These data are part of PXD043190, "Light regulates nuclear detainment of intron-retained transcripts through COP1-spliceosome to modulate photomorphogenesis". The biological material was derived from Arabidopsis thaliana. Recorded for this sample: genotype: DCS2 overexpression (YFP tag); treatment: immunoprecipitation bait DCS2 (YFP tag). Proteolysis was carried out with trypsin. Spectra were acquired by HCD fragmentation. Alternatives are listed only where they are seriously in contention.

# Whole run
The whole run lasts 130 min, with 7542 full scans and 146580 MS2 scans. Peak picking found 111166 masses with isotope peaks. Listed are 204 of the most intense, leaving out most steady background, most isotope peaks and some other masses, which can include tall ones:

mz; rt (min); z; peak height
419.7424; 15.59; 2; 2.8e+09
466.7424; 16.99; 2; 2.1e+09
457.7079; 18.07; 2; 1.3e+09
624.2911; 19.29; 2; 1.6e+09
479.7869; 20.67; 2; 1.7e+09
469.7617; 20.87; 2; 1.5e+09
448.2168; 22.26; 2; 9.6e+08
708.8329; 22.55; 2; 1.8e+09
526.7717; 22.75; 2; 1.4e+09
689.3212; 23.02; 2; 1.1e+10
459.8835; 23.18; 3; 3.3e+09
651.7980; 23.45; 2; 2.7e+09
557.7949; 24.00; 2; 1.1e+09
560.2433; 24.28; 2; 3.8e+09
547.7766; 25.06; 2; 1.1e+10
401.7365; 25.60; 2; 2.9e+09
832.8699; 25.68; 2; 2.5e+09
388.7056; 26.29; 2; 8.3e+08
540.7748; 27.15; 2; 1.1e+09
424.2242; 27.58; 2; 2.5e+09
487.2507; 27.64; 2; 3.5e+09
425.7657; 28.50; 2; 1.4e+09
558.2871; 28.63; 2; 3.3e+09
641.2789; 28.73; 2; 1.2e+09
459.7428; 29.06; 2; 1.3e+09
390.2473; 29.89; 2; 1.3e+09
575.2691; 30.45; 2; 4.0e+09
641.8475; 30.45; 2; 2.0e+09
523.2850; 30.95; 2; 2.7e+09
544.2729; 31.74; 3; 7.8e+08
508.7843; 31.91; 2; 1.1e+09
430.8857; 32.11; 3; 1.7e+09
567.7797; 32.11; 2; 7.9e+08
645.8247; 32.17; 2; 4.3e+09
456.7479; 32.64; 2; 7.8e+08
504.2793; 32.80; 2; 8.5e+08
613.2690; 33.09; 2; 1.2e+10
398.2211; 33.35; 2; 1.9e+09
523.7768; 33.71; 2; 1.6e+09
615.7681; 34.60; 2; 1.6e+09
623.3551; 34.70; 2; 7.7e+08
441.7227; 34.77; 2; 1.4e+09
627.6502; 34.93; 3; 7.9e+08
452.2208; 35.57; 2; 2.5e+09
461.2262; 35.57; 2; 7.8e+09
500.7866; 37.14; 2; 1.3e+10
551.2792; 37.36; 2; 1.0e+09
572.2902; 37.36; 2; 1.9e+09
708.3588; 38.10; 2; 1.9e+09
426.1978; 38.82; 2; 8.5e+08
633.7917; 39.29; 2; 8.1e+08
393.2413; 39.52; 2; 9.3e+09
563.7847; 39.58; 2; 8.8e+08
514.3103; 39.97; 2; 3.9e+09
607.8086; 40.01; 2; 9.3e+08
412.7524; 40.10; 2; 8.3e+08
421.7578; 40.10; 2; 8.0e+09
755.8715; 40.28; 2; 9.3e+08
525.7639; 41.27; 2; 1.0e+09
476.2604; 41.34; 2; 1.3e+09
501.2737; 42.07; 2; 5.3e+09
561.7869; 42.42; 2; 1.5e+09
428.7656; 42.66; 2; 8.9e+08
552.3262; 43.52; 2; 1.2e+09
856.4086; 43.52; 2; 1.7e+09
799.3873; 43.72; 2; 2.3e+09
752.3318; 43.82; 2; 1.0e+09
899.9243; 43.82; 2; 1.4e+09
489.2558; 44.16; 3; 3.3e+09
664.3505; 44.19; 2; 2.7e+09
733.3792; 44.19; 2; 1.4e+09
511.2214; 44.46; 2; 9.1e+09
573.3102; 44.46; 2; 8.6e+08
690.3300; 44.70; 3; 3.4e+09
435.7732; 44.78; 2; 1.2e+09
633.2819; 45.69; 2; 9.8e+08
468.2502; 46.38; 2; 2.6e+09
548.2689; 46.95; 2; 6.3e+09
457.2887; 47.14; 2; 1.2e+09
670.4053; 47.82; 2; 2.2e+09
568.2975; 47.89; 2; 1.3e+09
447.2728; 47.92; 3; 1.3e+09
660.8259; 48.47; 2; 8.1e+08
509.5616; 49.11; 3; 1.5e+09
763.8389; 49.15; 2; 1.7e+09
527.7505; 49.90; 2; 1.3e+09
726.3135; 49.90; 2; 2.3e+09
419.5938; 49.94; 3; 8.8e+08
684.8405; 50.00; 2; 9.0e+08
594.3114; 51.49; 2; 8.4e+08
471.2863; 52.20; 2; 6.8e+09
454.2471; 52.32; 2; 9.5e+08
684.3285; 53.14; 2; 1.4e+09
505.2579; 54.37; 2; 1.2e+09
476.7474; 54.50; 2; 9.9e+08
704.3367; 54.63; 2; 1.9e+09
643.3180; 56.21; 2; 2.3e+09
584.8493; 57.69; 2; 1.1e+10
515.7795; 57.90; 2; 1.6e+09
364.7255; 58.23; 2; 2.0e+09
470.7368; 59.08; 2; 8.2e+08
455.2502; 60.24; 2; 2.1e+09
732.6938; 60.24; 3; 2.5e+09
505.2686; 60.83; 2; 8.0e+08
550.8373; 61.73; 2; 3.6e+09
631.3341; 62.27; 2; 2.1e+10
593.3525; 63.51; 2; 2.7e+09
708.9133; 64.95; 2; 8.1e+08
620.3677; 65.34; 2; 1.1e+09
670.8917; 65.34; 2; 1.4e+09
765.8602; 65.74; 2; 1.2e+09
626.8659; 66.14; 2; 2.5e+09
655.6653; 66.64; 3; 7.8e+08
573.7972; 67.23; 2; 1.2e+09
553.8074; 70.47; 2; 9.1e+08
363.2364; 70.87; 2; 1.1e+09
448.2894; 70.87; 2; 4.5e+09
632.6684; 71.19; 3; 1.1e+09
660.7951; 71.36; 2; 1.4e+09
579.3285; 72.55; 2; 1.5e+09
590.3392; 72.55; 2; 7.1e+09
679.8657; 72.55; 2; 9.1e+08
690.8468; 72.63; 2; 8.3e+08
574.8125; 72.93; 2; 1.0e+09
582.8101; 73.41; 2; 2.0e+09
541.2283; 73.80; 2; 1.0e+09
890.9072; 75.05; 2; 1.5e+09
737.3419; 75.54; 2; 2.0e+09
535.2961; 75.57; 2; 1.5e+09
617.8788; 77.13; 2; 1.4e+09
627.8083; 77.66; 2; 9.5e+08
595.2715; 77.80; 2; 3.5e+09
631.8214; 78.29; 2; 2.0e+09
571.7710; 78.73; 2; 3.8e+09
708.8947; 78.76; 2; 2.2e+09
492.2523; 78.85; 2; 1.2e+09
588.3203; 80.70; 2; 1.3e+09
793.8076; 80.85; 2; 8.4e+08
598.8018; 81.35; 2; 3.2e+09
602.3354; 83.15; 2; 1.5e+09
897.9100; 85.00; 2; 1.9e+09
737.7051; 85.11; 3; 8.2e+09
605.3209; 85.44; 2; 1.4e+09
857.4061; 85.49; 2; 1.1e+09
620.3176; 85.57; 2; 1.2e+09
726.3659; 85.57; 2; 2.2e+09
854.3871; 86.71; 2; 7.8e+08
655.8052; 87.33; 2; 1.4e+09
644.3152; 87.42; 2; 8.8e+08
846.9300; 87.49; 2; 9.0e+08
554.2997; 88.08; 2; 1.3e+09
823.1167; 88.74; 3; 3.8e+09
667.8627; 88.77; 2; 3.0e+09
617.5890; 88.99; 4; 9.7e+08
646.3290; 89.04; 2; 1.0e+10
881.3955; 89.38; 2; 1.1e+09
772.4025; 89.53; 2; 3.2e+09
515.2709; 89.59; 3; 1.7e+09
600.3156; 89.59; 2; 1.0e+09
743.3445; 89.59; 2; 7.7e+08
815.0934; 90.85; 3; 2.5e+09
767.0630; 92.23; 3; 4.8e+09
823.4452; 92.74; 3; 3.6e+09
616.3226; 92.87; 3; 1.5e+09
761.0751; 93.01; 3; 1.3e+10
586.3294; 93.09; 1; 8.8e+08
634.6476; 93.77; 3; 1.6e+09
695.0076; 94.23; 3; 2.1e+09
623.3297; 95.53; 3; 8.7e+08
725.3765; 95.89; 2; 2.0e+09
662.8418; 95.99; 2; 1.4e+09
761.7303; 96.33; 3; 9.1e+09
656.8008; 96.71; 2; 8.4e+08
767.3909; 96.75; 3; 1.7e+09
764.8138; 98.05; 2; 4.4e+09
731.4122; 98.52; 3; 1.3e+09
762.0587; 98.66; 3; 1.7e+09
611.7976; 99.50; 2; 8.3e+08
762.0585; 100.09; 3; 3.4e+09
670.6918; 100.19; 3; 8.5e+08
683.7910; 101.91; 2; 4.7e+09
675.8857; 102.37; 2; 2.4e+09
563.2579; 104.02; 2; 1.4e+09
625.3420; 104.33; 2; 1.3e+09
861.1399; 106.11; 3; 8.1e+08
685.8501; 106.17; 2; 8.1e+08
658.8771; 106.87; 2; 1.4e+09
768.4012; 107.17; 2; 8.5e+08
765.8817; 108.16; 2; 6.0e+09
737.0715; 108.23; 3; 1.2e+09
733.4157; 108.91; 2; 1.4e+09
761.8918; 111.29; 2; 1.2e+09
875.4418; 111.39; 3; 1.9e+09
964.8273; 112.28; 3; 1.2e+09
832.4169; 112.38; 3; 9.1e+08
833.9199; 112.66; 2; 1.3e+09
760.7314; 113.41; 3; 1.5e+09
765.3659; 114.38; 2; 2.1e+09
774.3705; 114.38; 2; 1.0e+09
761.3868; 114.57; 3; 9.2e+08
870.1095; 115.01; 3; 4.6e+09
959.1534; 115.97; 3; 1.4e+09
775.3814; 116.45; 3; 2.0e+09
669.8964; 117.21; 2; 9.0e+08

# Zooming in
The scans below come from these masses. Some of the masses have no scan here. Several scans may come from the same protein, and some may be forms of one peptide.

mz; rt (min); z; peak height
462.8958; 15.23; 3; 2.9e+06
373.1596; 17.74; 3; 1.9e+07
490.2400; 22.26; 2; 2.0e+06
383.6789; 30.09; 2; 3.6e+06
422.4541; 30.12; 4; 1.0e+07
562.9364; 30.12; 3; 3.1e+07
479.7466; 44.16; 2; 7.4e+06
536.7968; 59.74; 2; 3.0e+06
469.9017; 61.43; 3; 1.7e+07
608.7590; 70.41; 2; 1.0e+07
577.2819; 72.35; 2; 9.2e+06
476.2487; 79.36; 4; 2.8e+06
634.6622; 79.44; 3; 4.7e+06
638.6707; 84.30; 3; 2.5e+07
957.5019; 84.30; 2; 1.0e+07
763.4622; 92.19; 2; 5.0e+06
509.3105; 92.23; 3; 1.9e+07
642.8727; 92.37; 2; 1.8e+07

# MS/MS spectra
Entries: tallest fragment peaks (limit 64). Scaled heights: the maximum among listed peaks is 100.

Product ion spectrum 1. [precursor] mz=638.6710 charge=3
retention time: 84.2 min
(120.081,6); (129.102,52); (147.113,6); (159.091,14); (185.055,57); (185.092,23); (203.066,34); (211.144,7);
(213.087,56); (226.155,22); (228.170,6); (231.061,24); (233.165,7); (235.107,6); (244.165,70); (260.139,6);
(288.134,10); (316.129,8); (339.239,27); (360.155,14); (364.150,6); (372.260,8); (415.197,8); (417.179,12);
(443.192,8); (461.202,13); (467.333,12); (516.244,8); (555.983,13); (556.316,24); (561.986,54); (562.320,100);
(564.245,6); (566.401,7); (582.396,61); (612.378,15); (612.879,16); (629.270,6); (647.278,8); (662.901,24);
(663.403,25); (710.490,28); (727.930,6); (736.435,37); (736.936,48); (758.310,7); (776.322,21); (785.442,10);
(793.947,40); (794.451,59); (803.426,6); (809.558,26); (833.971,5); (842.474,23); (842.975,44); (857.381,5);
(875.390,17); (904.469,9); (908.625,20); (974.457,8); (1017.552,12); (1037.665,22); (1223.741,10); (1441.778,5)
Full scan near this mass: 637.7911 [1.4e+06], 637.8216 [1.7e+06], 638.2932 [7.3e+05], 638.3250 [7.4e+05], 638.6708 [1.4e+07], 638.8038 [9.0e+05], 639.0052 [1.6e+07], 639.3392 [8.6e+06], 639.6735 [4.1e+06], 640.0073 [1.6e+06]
Call: DDPDFTWEVVKPLKPK
Match confidence: very strong
From: S-adenosylmethionine synthase 3 (METK3, Q9SJL8)
Annotation: 147.113 is y1 | 244.165 is y2 | 372.260 is y3 | 582.396 is y5 | 710.490 is y6 | 809.558 is y7 | 908.625 is y8 | 1037.665 is y9 | 1223.741 is y10 | 612.378 is y10^2+ | 662.901 is y11^2+ | 736.435 is y12^2+ | 793.947 is y13^2+ | 842.474 is y14^2+ | 561.986 is y14^3+ | 231.061 is b2 | 129.102 is y1-H2O | 226.155 is y2-H2O | 467.333 is y4-H2O | 785.442 is y13-NH3^2+ | 203.066 is a2 | 339.239 is KPL internal | 360.155 is PDF internal | 364.150 is DFT internal | 415.197 is WEV internal | 461.202 is PDFT internal | 516.244 is TWEV internal | 564.245 is FTWE internal | 647.278 is PDFTW internal | 776.322 is PDFTWE internal | 120.081 is immonium F | 159.091 is immonium W | 562.320 is y14^3+ isotope | 612.879 is y10^2+ isotope | 663.403 is y11^2+ isotope | 736.936 is y12^2+ isotope | 794.451 is y13^2+ isotope | 842.975 is y14^2+ isotope

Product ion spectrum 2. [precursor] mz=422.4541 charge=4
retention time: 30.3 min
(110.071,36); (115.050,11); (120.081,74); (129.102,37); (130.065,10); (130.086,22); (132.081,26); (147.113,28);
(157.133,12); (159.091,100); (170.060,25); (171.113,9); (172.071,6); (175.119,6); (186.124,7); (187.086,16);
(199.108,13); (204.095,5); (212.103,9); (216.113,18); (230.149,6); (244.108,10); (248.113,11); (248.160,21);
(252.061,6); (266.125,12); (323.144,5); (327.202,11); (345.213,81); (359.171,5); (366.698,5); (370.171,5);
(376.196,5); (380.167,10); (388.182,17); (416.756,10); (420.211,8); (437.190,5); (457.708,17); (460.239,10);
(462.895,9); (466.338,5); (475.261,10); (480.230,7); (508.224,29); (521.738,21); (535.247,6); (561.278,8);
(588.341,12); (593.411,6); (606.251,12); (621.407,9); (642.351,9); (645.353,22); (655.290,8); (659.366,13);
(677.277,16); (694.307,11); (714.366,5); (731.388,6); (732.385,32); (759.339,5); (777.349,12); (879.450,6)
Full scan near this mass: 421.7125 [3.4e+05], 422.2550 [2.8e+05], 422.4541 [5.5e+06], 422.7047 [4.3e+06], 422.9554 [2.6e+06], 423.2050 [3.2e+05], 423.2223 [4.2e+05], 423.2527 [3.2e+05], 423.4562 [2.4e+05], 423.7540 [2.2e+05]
Call: GGWGAHGGGAFSGKDPTK
Match confidence: very strong
From: S-adenosylmethionine synthase 3 (METK3, Q9SJL8) (or a close relative)
Annotation: 147.113 is y1 | 248.160 is y2 | 345.213 is y3 | 460.239 is y4 | 588.341 is y5 | 645.353 is y6 | 732.385 is y7 | 366.698 is y7^2+ | 879.450 is y8 | 561.278 is y12^2+ | 420.211 is y13^3+ | 462.895 is y15^3+ | 115.050 is b2 | 521.738 is b12^2+ | 129.102 is y1-H2O | 130.086 is y1-NH3 | 230.149 is y2-H2O | 327.202 is y3-H2O | 714.366 is y7-H2O | 171.113 is PT-CO internal | 172.071 is GGG internal | 186.124 is GK internal | 199.108 is PT internal | 216.113 is GW-CO internal | 244.108 is GW internal | 266.125 is GAH internal | 323.144 is GAHG internal | 388.182 is SGKD internal | 110.071 is immonium H | 120.081 is immonium F | 159.091 is immonium W

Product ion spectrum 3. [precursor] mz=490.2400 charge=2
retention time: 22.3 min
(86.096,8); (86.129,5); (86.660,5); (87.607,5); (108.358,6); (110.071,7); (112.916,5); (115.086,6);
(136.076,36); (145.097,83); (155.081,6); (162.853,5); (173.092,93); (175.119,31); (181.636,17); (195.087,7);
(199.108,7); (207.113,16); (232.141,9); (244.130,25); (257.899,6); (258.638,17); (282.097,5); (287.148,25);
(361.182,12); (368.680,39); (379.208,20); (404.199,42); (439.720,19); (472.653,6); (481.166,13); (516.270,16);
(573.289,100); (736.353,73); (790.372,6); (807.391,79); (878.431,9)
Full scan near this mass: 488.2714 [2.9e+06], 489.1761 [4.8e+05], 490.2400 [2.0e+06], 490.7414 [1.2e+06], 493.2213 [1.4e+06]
Call: TAAYGHFGR
Match confidence: very strong
From: S-adenosylmethionine synthase 3 (METK3, Q9SJL8) (or a close relative)
Annotation: 175.119 is y1 | 232.141 is y2 | 379.208 is y3 | 516.270 is y4 | 258.638 is y4^2+ | 573.289 is y5 | 287.148 is y5^2+ | 736.353 is y6 | 368.680 is y6^2+ | 807.391 is y7 | 404.199 is y7^2+ | 878.431 is y8 | 439.720 is y8^2+ | 173.092 is b2 | 244.130 is b3 | 790.372 is y7-NH3 | 155.081 is b2-H2O | 145.097 is a2 | 195.087 is GH internal | 110.071 is immonium H | 136.076 is immonium Y

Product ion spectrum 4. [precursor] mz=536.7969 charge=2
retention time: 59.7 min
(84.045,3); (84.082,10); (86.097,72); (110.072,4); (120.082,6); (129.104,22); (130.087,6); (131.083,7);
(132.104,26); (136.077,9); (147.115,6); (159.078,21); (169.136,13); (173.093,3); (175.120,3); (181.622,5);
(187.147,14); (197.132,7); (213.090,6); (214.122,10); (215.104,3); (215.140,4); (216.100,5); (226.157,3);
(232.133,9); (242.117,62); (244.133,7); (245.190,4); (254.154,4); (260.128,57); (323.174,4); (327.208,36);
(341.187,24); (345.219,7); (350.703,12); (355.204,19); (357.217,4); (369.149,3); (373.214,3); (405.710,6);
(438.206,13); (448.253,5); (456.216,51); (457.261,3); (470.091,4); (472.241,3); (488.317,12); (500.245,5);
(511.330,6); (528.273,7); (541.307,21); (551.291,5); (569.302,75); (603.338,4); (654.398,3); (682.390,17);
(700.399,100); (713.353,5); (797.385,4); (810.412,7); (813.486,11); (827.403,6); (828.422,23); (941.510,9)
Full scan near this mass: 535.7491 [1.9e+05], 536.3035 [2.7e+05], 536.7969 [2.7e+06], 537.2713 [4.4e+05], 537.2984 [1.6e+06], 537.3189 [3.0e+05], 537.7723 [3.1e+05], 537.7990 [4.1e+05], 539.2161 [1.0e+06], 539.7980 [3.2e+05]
Call: TGTIPDKDIL
Match confidence: very strong
From: S-adenosylmethionine synthase 3 (METK3, Q9SJL8)
Annotation: 132.104 is y1 | 245.190 is y2 | 488.317 is y4 | 603.338 is y5 | 700.399 is y6 | 350.703 is y6^2+ | 813.486 is y7 | 159.078 is b2 | 260.128 is b3 | 373.214 is b4 | 828.422 is b8 | 941.510 is b9 | 682.390 is y6-H2O | 242.117 is b3-H2O | 355.204 is b4-H2O | 810.412 is b8-H2O | 405.710 is b8-H2O^2+ | 131.083 is a2 | 232.133 is a3 | 345.219 is a4 | 187.147 is TI-CO internal | 197.132 is TI-H2O internal | 213.090 is PD internal | 215.140 is TI internal | 244.133 is DK internal | 341.187 is PDK internal | 357.217 is KDI internal | 456.216 is PDKD internal | 569.302 is PDKDI internal | 84.082 is immonium K-NH3 | 86.097 is immonium L/I

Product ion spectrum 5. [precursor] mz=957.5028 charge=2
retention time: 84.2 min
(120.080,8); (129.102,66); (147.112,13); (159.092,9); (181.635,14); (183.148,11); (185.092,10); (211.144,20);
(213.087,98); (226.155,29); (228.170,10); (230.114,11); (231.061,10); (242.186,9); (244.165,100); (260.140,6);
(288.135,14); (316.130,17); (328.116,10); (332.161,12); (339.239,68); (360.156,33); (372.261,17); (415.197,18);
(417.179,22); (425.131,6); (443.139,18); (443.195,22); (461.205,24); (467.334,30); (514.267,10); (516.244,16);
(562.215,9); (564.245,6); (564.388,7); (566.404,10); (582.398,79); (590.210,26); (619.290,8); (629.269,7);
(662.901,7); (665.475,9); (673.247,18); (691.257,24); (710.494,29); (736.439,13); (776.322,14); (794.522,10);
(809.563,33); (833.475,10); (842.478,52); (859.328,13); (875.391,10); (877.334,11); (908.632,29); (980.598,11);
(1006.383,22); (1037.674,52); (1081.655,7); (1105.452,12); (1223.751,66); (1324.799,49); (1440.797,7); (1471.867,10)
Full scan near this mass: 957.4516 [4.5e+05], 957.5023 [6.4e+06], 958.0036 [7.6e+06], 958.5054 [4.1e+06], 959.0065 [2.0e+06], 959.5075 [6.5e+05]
The same neutral mass as scan 1, at another charge and at about the same time. The peaks in common include scan 1's y6, y7, y8, y9, y10, y11^2+, y12^2+ and y14^2+.
Call: DDPDFTWEVVKPLKPK
Match confidence: very strong
From: S-adenosylmethionine synthase 3 (METK3, Q9SJL8)
Annotation: 147.112 is y1 | 244.165 is y2 | 372.261 is y3 | 582.398 is y5 | 710.494 is y6 | 809.563 is y7 | 908.632 is y8 | 1037.674 is y9 | 1223.751 is y10 | 1324.799 is y11 | 662.901 is y11^2+ | 1471.867 is y12 | 736.439 is y12^2+ | 842.478 is y14^2+ | 231.061 is b2 | 328.116 is b3 | 443.139 is b4 | 590.210 is b5 | 691.257 is b6 | 877.334 is b7 | 1006.383 is b8 | 1105.452 is b9 | 129.102 is y1-H2O | 226.155 is y2-H2O | 467.334 is y4-H2O | 833.475 is y14-H2O^2+ | 425.131 is b4-H2O | 673.247 is b6-H2O | 859.328 is b7-H2O | 562.215 is a5 | 183.148 is PL-CO internal | 185.092 is DP-CO internal | 211.144 is PL internal | 213.087 is DP internal | 228.170 is VK internal | 242.186 is LK internal | 260.140 is TW-CO internal | 288.135 is TW internal | 316.130 is WE internal | 339.239 is KPL internal | 360.156 is PDF internal | 415.197 is WEV internal | 417.179 is TWE internal | 461.205 is PDFT internal | 514.267 is WEVV internal | 516.244 is TWEV internal | 564.245 is FTWE internal | 776.322 is PDFTWE internal | 120.080 is immonium F | 159.092 is immonium W

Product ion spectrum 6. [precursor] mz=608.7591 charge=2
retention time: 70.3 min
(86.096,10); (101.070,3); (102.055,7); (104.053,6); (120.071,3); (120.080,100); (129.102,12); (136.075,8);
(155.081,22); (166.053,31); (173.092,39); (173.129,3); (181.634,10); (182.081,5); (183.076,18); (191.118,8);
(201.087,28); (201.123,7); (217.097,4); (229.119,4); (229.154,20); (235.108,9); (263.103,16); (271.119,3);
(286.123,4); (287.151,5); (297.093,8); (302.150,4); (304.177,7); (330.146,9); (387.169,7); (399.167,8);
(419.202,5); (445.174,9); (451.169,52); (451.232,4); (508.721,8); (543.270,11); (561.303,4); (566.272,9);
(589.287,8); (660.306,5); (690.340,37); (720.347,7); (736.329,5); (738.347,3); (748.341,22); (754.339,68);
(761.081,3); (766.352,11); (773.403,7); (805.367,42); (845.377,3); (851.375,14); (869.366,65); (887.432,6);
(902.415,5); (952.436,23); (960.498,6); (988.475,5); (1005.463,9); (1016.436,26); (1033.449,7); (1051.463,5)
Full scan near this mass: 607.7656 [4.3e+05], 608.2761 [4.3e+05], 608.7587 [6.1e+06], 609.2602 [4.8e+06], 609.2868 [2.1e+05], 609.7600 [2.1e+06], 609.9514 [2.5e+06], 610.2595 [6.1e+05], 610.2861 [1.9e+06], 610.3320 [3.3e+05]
Call: EAFDFRPGMM[Oxidation]
Match confidence: very strong
From: S-adenosylmethionine synthase 3 (METK3, Q9SJL8)
Annotation: 166.053 is y1 | 297.093 is y2 | 451.169 is y4 | 754.339 is y6 | 869.366 is y7 | 1016.436 is y8 | 508.721 is y8^2+ | 201.087 is b2 | 766.352 is b6 | 1051.463 is b9 | 387.169 is y4-CH4SO | 543.270 is y5-CH4SO | 690.340 is y6-CH4SO | 805.367 is y7-CH4SO | 952.436 is y8-CH4SO | 183.076 is b2-H2O | 330.146 is b3-H2O | 445.174 is b4-H2O | 748.341 is b6-H2O | 902.415 is b8-H2O | 1033.449 is b9-H2O | 102.055 is a1 | 173.092 is a2 | 155.081 is PG internal | 235.108 is FD-CO internal | 263.103 is FD internal | 286.123 is PGM internal | 304.177 is FR internal | 419.202 is DFR internal | 566.272 is FDFR internal | 104.053 is immonium M | 120.080 is immonium F

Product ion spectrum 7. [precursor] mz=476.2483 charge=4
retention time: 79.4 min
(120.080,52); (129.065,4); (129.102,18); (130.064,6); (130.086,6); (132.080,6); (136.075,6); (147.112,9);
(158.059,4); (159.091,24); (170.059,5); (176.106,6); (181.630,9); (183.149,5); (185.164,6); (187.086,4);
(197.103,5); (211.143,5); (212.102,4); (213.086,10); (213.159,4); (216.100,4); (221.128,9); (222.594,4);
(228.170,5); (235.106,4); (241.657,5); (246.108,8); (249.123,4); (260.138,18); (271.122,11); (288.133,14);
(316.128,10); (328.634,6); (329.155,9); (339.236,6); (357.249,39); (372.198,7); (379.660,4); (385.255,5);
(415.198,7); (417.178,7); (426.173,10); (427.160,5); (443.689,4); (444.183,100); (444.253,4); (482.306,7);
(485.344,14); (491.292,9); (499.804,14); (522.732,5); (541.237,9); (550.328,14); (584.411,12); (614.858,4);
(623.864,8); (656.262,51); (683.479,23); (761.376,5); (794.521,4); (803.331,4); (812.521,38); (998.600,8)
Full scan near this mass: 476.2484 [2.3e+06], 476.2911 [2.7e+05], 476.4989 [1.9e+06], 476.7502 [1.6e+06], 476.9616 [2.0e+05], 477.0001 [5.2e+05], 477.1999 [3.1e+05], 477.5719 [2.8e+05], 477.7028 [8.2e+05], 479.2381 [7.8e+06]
Call: GRDDPDFTWEVVKPLK
Match confidence: very strong
From: S-adenosylmethionine synthase 3 (METK3, Q9SJL8) (or a close relative)
Annotation: 147.112 is y1 | 357.249 is y3 | 485.344 is y4 | 584.411 is y5 | 683.479 is y6 | 812.521 is y7 | 998.600 is y8 | 499.804 is y8^2+ | 550.328 is y9^2+ | 623.864 is y10^2+ | 329.155 is b3 | 444.183 is b4 | 222.594 is b4^2+ | 541.237 is b5 | 271.122 is b5^2+ | 656.262 is b6 | 328.634 is b6^2+ | 803.331 is b7 | 129.102 is y1-H2O | 130.086 is y1-NH3 | 339.236 is y3-H2O | 491.292 is y8-NH3^2+ | 614.858 is y10-H2O^2+ | 197.103 is b2-NH3 | 426.173 is b4-H2O | 427.160 is b4-NH3 | 443.689 is b8-H2O^2+ | 183.149 is PL-CO internal | 211.143 is PL internal | 213.086 is DP internal | 221.128 is FT-CO internal | 228.170 is VK internal | 249.123 is FT internal | 260.138 is TW-CO internal | 288.133 is TW internal | 316.128 is WE internal | 415.198 is WEV internal | 417.178 is TWE internal | 120.080 is immonium F | 159.091 is immonium W

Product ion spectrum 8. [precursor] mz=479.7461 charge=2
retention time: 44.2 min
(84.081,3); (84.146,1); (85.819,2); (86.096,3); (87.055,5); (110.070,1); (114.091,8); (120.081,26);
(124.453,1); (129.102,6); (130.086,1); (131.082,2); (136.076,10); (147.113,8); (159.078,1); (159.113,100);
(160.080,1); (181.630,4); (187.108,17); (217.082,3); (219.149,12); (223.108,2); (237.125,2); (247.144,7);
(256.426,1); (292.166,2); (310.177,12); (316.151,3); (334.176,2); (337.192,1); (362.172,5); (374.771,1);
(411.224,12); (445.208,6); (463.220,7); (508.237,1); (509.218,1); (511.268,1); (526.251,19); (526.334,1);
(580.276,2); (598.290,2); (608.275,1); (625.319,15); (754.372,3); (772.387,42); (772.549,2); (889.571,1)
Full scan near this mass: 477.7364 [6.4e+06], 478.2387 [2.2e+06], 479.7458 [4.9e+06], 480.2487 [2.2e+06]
Call: SVFVDTYK
Match confidence: very strong
From: S-adenosylmethionine synthase 3 (METK3, Q9SJL8)
Annotation: 147.113 is y1 | 310.177 is y2 | 411.224 is y3 | 526.251 is y4 | 625.319 is y5 | 772.387 is y6 | 187.108 is b2 | 334.176 is b3 | 129.102 is y1-H2O | 130.086 is y1-NH3 | 292.166 is y2-H2O | 508.237 is y4-H2O | 754.372 is y6-H2O | 159.113 is a2 | 217.082 is DT internal | 219.149 is VF-CO internal | 247.144 is VF internal | 316.151 is VDT internal | 362.172 is FVD internal | 463.220 is FVDT internal | 84.081 is immonium K-NH3 | 120.081 is immonium F | 136.076 is immonium Y

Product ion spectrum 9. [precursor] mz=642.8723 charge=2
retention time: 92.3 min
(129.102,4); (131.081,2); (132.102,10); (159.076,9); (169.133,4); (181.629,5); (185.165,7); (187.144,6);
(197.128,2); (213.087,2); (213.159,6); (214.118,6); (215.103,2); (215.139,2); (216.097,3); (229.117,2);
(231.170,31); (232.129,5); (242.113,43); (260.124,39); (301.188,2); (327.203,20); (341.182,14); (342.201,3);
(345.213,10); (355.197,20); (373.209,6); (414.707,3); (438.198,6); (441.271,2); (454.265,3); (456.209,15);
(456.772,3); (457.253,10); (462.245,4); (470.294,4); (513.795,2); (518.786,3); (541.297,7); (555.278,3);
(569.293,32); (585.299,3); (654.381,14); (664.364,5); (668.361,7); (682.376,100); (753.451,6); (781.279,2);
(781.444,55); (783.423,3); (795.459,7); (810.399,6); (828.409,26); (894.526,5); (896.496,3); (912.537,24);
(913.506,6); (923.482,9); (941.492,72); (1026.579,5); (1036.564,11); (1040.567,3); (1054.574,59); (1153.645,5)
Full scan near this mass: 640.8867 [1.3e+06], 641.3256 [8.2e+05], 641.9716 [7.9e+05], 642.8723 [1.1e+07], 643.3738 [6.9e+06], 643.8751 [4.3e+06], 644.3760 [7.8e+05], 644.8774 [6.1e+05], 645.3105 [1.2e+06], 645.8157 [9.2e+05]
Relative to scan 4, the neutral mass is about 212.15 Da heavier. Recurring here: scan 4's b2, b3, b4, b8, b9 and y1. Moved by the same mass, divided by the ion's charge: that scan's y6 to 912.537 (y8 here), y6^2+ to 456.772 (y8^2+ here).
Call: TGTIPDKDILVL
Match confidence: very strong
From: S-adenosylmethionine synthase 3 (METK3, Q9SJL8)
Annotation: 132.102 is y1 | 231.170 is y2 | 912.537 is y8 | 456.772 is y8^2+ | 159.076 is b2 | 260.124 is b3 | 373.209 is b4 | 828.409 is b8 | 414.707 is b8^2+ | 941.492 is b9 | 1054.574 is b10 | 1153.645 is b11 | 213.159 is y2-H2O | 894.526 is y8-H2O | 242.113 is b3-H2O | 355.197 is b4-H2O | 810.399 is b8-H2O | 923.482 is b9-H2O | 462.245 is b9-H2O^2+ | 1036.564 is b10-H2O | 518.786 is b10-H2O^2+ | 131.081 is a2 | 232.129 is a3 | 345.213 is a4 | 1026.579 is a10 | 187.144 is TI-CO internal | 197.128 is TI-H2O internal | 213.087 is PD internal | 215.139 is TI internal | 229.117 is DI internal | 341.182 is PDK internal | 342.201 is DIL internal | 441.271 is DILV internal | 454.265 is IPDK internal | 456.209 is PDKD internal | 470.294 is KDIL internal | 569.293 is PDKDI internal | 682.376 is PDKDIL internal

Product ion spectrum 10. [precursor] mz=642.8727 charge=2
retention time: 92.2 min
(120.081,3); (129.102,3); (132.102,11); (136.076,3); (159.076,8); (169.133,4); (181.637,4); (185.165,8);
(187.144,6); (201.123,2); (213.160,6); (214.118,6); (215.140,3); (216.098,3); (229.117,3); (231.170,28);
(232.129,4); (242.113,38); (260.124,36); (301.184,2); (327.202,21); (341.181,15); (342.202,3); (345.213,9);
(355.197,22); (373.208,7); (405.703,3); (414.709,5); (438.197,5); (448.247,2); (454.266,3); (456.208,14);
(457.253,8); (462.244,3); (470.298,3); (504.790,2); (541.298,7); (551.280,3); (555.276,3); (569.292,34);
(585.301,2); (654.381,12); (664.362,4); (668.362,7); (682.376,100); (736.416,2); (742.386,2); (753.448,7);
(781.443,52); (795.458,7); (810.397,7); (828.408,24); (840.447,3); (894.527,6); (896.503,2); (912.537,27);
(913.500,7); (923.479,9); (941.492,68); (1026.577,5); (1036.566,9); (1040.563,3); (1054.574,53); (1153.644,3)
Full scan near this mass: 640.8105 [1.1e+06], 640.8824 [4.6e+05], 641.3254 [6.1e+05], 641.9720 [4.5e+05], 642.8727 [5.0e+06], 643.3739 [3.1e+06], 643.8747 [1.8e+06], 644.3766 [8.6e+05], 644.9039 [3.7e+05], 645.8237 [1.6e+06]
Same precursor as scan 9 and at about the same time. Recurring here: scan 9's b8, b8^2+, b9, b10, b11, y1, y2 and y8.
Call: TGTIPDKDILVL
Match confidence: very strong
From: S-adenosylmethionine synthase 3 (METK3, Q9SJL8)
Annotation: 132.102 is y1 | 231.170 is y2 | 912.537 is y8 | 159.076 is b2 | 260.124 is b3 | 373.208 is b4 | 828.408 is b8 | 414.709 is b8^2+ | 941.492 is b9 | 1054.574 is b10 | 1153.644 is b11 | 213.160 is y2-H2O | 894.527 is y8-H2O | 242.113 is b3-H2O | 355.197 is b4-H2O | 810.397 is b8-H2O | 405.703 is b8-H2O^2+ | 923.479 is b9-H2O | 462.244 is b9-H2O^2+ | 1036.566 is b10-H2O | 232.129 is a3 | 345.213 is a4 | 913.500 is a9 | 1026.577 is a10 | 187.144 is TI-CO internal | 201.123 is DI-CO internal | 215.140 is TI internal | 229.117 is DI internal | 341.181 is PDK internal | 342.202 is DIL internal | 454.266 is IPDK internal | 456.208 is PDKD internal | 470.298 is KDIL internal | 569.292 is PDKDI internal | 682.376 is PDKDIL internal

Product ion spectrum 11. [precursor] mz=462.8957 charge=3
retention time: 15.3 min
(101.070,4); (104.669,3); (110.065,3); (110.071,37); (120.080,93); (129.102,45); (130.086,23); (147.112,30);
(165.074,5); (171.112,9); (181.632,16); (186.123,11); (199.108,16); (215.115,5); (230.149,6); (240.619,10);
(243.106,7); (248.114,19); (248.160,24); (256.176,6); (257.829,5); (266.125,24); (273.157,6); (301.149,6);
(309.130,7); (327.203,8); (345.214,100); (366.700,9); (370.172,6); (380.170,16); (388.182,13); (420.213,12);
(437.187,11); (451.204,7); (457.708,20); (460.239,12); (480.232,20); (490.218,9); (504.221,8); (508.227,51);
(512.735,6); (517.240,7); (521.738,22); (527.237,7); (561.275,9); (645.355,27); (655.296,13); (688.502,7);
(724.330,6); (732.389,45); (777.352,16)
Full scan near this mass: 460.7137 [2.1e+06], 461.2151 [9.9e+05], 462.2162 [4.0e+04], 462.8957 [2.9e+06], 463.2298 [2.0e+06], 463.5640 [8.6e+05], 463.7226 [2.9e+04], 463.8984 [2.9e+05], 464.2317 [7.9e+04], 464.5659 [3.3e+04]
Relative to scan 2, the neutral mass is about 300.12 Da lighter. The peaks in common include that scan's y2, y3, y4, y6, y7, y7^2+, y12^2+ and y13^3+.
Call: GAHGGGAFSGKDPTK
Match confidence: very strong
From: S-adenosylmethionine synthase 3 (METK3, Q9SJL8) (or a close relative)
Annotation: 147.112 is y1 | 248.160 is y2 | 345.214 is y3 | 460.239 is y4 | 645.355 is y6 | 732.389 is y7 | 366.700 is y7^2+ | 561.275 is y12^2+ | 420.213 is y13^3+ | 266.125 is b3 | 380.170 is b5 | 437.187 is b6 | 508.227 is b7 | 655.296 is b8 | 521.738 is b12^2+ | 129.102 is y1-H2O | 130.086 is y1-NH3 | 230.149 is y2-H2O | 327.203 is y3-H2O | 248.114 is b3-H2O | 490.218 is b7-H2O | 512.735 is b12-H2O^2+ | 101.070 is a2 | 480.232 is a7 | 171.112 is PT-CO internal | 186.123 is GK internal | 199.108 is PT internal | 243.106 is GGGA internal | 273.157 is SGK internal | 301.149 is GKD internal | 309.130 is HGGG internal | 388.182 is SGKD internal | 110.071 is immonium H | 120.080 is immonium F

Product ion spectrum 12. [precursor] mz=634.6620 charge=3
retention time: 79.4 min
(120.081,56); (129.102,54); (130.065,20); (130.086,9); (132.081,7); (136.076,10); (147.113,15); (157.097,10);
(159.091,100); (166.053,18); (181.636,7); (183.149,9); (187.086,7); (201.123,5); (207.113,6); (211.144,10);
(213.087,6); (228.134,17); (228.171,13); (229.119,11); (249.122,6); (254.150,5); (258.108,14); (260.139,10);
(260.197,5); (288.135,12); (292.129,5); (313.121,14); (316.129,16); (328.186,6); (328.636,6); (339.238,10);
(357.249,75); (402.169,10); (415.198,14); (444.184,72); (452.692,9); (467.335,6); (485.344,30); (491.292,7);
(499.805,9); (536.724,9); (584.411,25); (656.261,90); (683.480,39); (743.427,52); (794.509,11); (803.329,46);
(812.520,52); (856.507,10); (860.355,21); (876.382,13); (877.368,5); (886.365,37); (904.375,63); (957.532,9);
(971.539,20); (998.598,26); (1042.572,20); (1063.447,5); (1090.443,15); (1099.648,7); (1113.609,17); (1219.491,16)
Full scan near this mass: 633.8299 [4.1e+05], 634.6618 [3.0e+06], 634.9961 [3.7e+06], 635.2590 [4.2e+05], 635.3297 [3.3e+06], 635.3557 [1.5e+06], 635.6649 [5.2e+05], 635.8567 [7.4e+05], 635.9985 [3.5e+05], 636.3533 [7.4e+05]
Same neutral mass as scan 7, in a different charge state and at about the same time. Shared peaks include scan 7's y1, y3, y4, y5, y6, y7, y8 and y8^2+.
Call: GRDDPDFTWEVVKPLK
Match confidence: very strong
From: S-adenosylmethionine synthase 3 (METK3, Q9SJL8) (or a close relative)
Annotation: 147.113 is y1 | 260.197 is y2 | 357.249 is y3 | 485.344 is y4 | 584.411 is y5 | 683.480 is y6 | 812.520 is y7 | 998.598 is y8 | 499.805 is y8^2+ | 1099.648 is y9 | 444.184 is b4 | 656.261 is b6 | 328.636 is b6^2+ | 803.329 is b7 | 402.169 is b7^2+ | 904.375 is b8 | 452.692 is b8^2+ | 1219.491 is b10 | 129.102 is y1-H2O | 130.086 is y1-NH3 | 339.238 is y3-H2O | 467.335 is y4-H2O | 794.509 is y7-H2O | 491.292 is y8-NH3^2+ | 886.365 is b8-H2O | 536.724 is b9-H2O^2+ | 876.382 is a8 | 183.149 is PL-CO internal | 201.123 is EV-CO internal | 211.144 is PL internal | 213.087 is DP internal | 228.171 is VK internal | 229.119 is EV internal | 249.122 is FT internal | 260.139 is TW-CO internal | 288.135 is TW internal | 316.129 is WE internal | 328.186 is EVV internal | 415.198 is WEV internal | 120.081 is immonium F | 159.091 is immonium W

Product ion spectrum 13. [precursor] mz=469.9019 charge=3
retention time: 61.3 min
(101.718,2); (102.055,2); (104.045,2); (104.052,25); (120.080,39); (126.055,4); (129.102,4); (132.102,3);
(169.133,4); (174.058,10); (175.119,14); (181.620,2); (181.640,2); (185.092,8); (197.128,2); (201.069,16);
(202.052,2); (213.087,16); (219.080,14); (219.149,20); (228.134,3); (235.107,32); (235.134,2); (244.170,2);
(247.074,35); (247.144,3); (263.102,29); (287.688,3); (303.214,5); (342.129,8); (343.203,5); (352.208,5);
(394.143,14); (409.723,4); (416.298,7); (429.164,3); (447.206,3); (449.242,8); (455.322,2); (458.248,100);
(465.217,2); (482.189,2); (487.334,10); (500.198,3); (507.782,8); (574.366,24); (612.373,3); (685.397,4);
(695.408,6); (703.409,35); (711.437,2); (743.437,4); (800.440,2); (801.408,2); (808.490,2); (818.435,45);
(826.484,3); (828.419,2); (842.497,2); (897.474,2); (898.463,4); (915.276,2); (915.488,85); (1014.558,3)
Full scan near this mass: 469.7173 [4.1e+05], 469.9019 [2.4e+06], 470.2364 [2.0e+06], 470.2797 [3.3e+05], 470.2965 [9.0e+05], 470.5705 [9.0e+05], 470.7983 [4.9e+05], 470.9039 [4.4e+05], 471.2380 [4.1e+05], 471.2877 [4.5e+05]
Call: unassigned

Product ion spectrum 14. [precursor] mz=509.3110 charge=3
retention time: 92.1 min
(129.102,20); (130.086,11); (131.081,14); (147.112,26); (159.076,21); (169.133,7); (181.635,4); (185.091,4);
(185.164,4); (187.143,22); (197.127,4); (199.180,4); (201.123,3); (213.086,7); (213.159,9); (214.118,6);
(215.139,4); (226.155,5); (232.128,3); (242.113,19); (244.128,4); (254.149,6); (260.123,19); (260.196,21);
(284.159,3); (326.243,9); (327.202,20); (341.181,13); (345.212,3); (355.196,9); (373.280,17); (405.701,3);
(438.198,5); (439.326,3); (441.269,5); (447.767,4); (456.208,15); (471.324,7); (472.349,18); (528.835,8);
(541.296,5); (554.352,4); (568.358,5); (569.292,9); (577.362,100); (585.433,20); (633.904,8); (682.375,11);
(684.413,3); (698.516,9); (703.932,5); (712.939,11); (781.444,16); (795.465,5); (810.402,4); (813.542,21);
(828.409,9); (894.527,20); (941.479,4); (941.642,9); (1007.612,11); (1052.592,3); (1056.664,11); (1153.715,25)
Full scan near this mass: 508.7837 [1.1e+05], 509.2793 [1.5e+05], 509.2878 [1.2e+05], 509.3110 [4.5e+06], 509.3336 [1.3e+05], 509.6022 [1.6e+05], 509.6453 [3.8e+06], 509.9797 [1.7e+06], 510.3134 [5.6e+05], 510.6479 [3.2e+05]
Relative to scan 10, the neutral mass is about 241.18 Da heavier. Recurring here: scan 10's b2, b3 and b8. Shifted by that mass: that scan's y1 to 373.280 (y3 here), y2 to 472.349 (y4 here), y8 to 1153.715 (y10 here).
Call: TGTIPDKDILVLIK
Match confidence: very strong
From: S-adenosylmethionine synthase 3 (METK3, Q9SJL8)
Annotation: 147.112 is y1 | 260.196 is y2 | 373.280 is y3 | 187.143 is y3^2+ | 472.349 is y4 | 585.433 is y5 | 698.516 is y6 | 813.542 is y7 | 941.642 is y8 | 471.324 is y8^2+ | 1056.664 is y9 | 528.835 is y9^2+ | 1153.715 is y10 | 577.362 is y10^2+ | 633.904 is y11^2+ | 712.939 is y13^2+ | 159.076 is b2 | 260.123 is b3 | 828.409 is b8 | 129.102 is y1-H2O | 130.086 is y1-NH3 | 568.358 is y10-H2O^2+ | 703.932 is y13-H2O^2+ | 242.113 is b3-H2O | 355.196 is b4-H2O | 810.402 is b8-H2O | 405.701 is b8-H2O^2+ | 131.081 is a2 | 232.128 is a3 | 185.091 is PD-CO internal | 185.164 is LV-CO internal | 197.127 is TI-H2O internal | 213.086 is PD internal | 213.159 is LV internal | 215.139 is TI internal | 244.128 is DK internal | 326.243 is ILV internal | 341.181 is PDK internal | 439.326 is ILVL internal | 441.269 is DILV internal | 456.208 is PDKD internal | 569.292 is PDKDI internal | 682.375 is PDKDIL internal

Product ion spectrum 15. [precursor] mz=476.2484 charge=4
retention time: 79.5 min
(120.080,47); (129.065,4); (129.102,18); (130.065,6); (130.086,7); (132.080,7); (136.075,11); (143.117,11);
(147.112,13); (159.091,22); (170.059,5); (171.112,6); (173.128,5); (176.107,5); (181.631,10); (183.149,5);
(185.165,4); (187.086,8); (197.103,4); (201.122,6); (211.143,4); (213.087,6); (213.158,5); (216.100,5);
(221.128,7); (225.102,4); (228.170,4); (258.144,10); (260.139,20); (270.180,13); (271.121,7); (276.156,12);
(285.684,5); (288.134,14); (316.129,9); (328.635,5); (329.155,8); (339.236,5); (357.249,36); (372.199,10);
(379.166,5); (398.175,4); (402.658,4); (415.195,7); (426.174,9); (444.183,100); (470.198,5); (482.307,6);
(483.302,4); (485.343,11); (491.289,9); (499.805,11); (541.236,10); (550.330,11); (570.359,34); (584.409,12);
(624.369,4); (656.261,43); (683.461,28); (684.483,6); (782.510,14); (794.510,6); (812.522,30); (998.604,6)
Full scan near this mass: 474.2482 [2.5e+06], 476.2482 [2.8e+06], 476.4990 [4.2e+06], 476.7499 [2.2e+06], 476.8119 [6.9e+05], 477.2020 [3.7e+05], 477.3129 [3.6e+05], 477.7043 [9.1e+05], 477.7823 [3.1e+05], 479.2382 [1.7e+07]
Same neutral mass as scan 12, in a different charge state and at about the same time. Shared peaks include that scan's b6^2+, y1, y3, y4, y5, y7, y8 and y8^2+.
Call: GRDDPDFTWEVVKPLK
Match confidence: very strong
From: S-adenosylmethionine synthase 3 (METK3, Q9SJL8) (or a close relative)
Annotation: 147.112 is y1 | 357.249 is y3 | 485.343 is y4 | 584.409 is y5 | 812.522 is y7 | 998.604 is y8 | 499.805 is y8^2+ | 550.330 is y9^2+ | 329.155 is b3 | 444.183 is b4 | 541.236 is b5 | 271.121 is b5^2+ | 656.261 is b6 | 328.635 is b6^2+ | 129.102 is y1-H2O | 130.086 is y1-NH3 | 339.236 is y3-H2O | 794.510 is y7-H2O | 491.289 is y8-NH3^2+ | 197.103 is b2-NH3 | 426.174 is b4-H2O | 183.149 is PL-CO internal | 211.143 is PL internal | 213.087 is DP internal | 228.170 is VK internal | 260.139 is TW-CO internal | 288.134 is TW internal | 316.129 is WE internal | 415.195 is WEV internal | 120.080 is immonium F | 159.091 is immonium W

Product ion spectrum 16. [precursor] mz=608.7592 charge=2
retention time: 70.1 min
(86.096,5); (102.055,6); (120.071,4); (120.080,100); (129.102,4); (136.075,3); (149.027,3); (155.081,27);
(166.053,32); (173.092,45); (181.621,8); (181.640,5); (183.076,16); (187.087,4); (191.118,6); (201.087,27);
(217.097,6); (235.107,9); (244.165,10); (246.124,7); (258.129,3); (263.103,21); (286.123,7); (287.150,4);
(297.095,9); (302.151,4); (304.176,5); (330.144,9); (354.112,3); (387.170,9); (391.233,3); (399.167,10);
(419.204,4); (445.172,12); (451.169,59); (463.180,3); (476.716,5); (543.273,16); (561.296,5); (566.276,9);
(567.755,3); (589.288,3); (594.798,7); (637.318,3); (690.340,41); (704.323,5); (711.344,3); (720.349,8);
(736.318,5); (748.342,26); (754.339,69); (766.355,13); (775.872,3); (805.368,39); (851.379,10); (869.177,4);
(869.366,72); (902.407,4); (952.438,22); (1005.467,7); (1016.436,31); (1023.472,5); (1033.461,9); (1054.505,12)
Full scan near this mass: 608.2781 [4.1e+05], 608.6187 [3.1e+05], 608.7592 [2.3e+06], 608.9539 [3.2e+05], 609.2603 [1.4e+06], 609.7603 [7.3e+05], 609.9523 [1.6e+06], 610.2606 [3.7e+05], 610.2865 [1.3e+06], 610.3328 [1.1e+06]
The same precursor as scan 6 and at about the same time. Recurring here: scan 6's b2, b6, y1, y2, y4, y6, y7 and y8.
Call: EAFDFRPGMM[Oxidation]
Match confidence: very strong
From: S-adenosylmethionine synthase 3 (METK3, Q9SJL8)
Annotation: 166.053 is y1 | 297.095 is y2 | 354.112 is y3 | 451.169 is y4 | 754.339 is y6 | 869.366 is y7 | 1016.436 is y8 | 201.087 is b2 | 463.180 is b4 | 766.355 is b6 | 387.170 is y4-CH4SO | 543.273 is y5-CH4SO | 690.340 is y6-CH4SO | 805.368 is y7-CH4SO | 952.438 is y8-CH4SO | 1023.472 is y9-CH4SO | 183.076 is b2-H2O | 330.144 is b3-H2O | 445.172 is b4-H2O | 748.342 is b6-H2O | 902.407 is b8-H2O | 1033.461 is b9-H2O | 102.055 is a1 | 173.092 is a2 | 155.081 is PG internal | 235.107 is FD-CO internal | 263.103 is FD internal | 286.123 is PGM internal | 304.176 is FR internal | 419.204 is DFR internal | 566.276 is FDFR internal | 120.080 is immonium F

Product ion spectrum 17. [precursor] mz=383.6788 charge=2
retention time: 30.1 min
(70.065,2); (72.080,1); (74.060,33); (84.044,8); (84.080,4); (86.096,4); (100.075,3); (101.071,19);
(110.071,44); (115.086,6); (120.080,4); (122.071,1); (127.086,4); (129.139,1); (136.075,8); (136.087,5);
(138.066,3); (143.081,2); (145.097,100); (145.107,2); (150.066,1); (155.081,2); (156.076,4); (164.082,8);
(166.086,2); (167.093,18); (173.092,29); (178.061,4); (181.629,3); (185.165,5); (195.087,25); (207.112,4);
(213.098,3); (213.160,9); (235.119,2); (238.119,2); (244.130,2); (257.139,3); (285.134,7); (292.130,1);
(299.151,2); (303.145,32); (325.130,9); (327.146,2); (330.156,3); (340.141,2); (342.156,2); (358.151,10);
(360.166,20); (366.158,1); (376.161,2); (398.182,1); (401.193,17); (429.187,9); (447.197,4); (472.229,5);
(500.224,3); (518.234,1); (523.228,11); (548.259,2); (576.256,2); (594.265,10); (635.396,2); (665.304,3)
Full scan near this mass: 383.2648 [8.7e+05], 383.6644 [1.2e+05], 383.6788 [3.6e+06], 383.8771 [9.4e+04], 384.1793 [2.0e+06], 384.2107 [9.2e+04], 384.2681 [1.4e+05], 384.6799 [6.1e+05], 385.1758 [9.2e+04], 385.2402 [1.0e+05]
Against scan 3, this peptide measures about 213.12 Da lighter. The peaks in common include scan 3's b2 and b3. Moved by the same mass: scan 3's y3 to 166.086 (y1 here), y4 to 303.145 (y2 here), y5 to 360.166 (y3 here), y6 to 523.228 (y4 here), y7 to 594.265 (y5 here).
Call: TAAYGHF
Match confidence: very strong
From: S-adenosylmethionine synthase 3 (METK3, Q9SJL8) (or a close relative)
Annotation: 166.086 is y1 | 303.145 is y2 | 360.166 is y3 | 523.228 is y4 | 594.265 is y5 | 665.304 is y6 | 173.092 is b2 | 244.130 is b3 | 285.134 is y2-H2O | 342.156 is y3-H2O | 155.081 is b2-H2O | 74.060 is a1 | 145.097 is a2 | 115.086 is AA-CO internal | 143.081 is AA internal | 167.093 is GH-CO internal | 195.087 is GH internal | 292.130 is AYG internal | 358.151 is YGH internal | 429.187 is AYGH internal | 110.071 is immonium H | 120.080 is immonium F | 136.075 is immonium Y

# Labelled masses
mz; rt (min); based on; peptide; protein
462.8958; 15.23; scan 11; GAHGGGAFSGKDPTK; METK3 (or a close relative)
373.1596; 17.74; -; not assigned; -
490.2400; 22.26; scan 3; TAAYGHFGR; METK3 (or a close relative)
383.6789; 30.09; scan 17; TAAYGHF; METK3 (or a close relative)
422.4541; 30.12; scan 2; GGWGAHGGGAFSGKDPTK; METK3 (or a close relative)
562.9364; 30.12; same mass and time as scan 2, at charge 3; GGWGAHGGGAFSGKDPTK; METK3 (or a close relative)
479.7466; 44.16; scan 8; SVFVDTYK; METK3
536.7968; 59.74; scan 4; TGTIPDKDIL; METK3
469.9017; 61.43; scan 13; not assigned; -
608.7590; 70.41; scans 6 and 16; EAFDFRPGMM[Oxidation]; METK3
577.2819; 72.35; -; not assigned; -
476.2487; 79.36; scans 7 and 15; GRDDPDFTWEVVKPLK; METK3 (or a close relative)
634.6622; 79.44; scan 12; GRDDPDFTWEVVKPLK; METK3 (or a close relative)
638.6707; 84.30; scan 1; DDPDFTWEVVKPLKPK; METK3
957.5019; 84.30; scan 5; DDPDFTWEVVKPLKPK; METK3
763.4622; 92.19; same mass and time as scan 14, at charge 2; TGTIPDKDILVLIK; METK3
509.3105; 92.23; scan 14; TGTIPDKDILVLIK; METK3
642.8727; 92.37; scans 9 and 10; TGTIPDKDILVL; METK3

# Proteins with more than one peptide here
- Scans 1, 2, 3, 4, 5, 6, 7, 8, 9, 10, 11, 12, 14, 15, 16 and 17: 11 peptides of S-adenosylmethionine synthase 3 (METK3, Q9SJL8). These scans cover residues 260-277, 317-348 and 365-389 of its 390 residues. 5 of the peptides could also come from a close relative.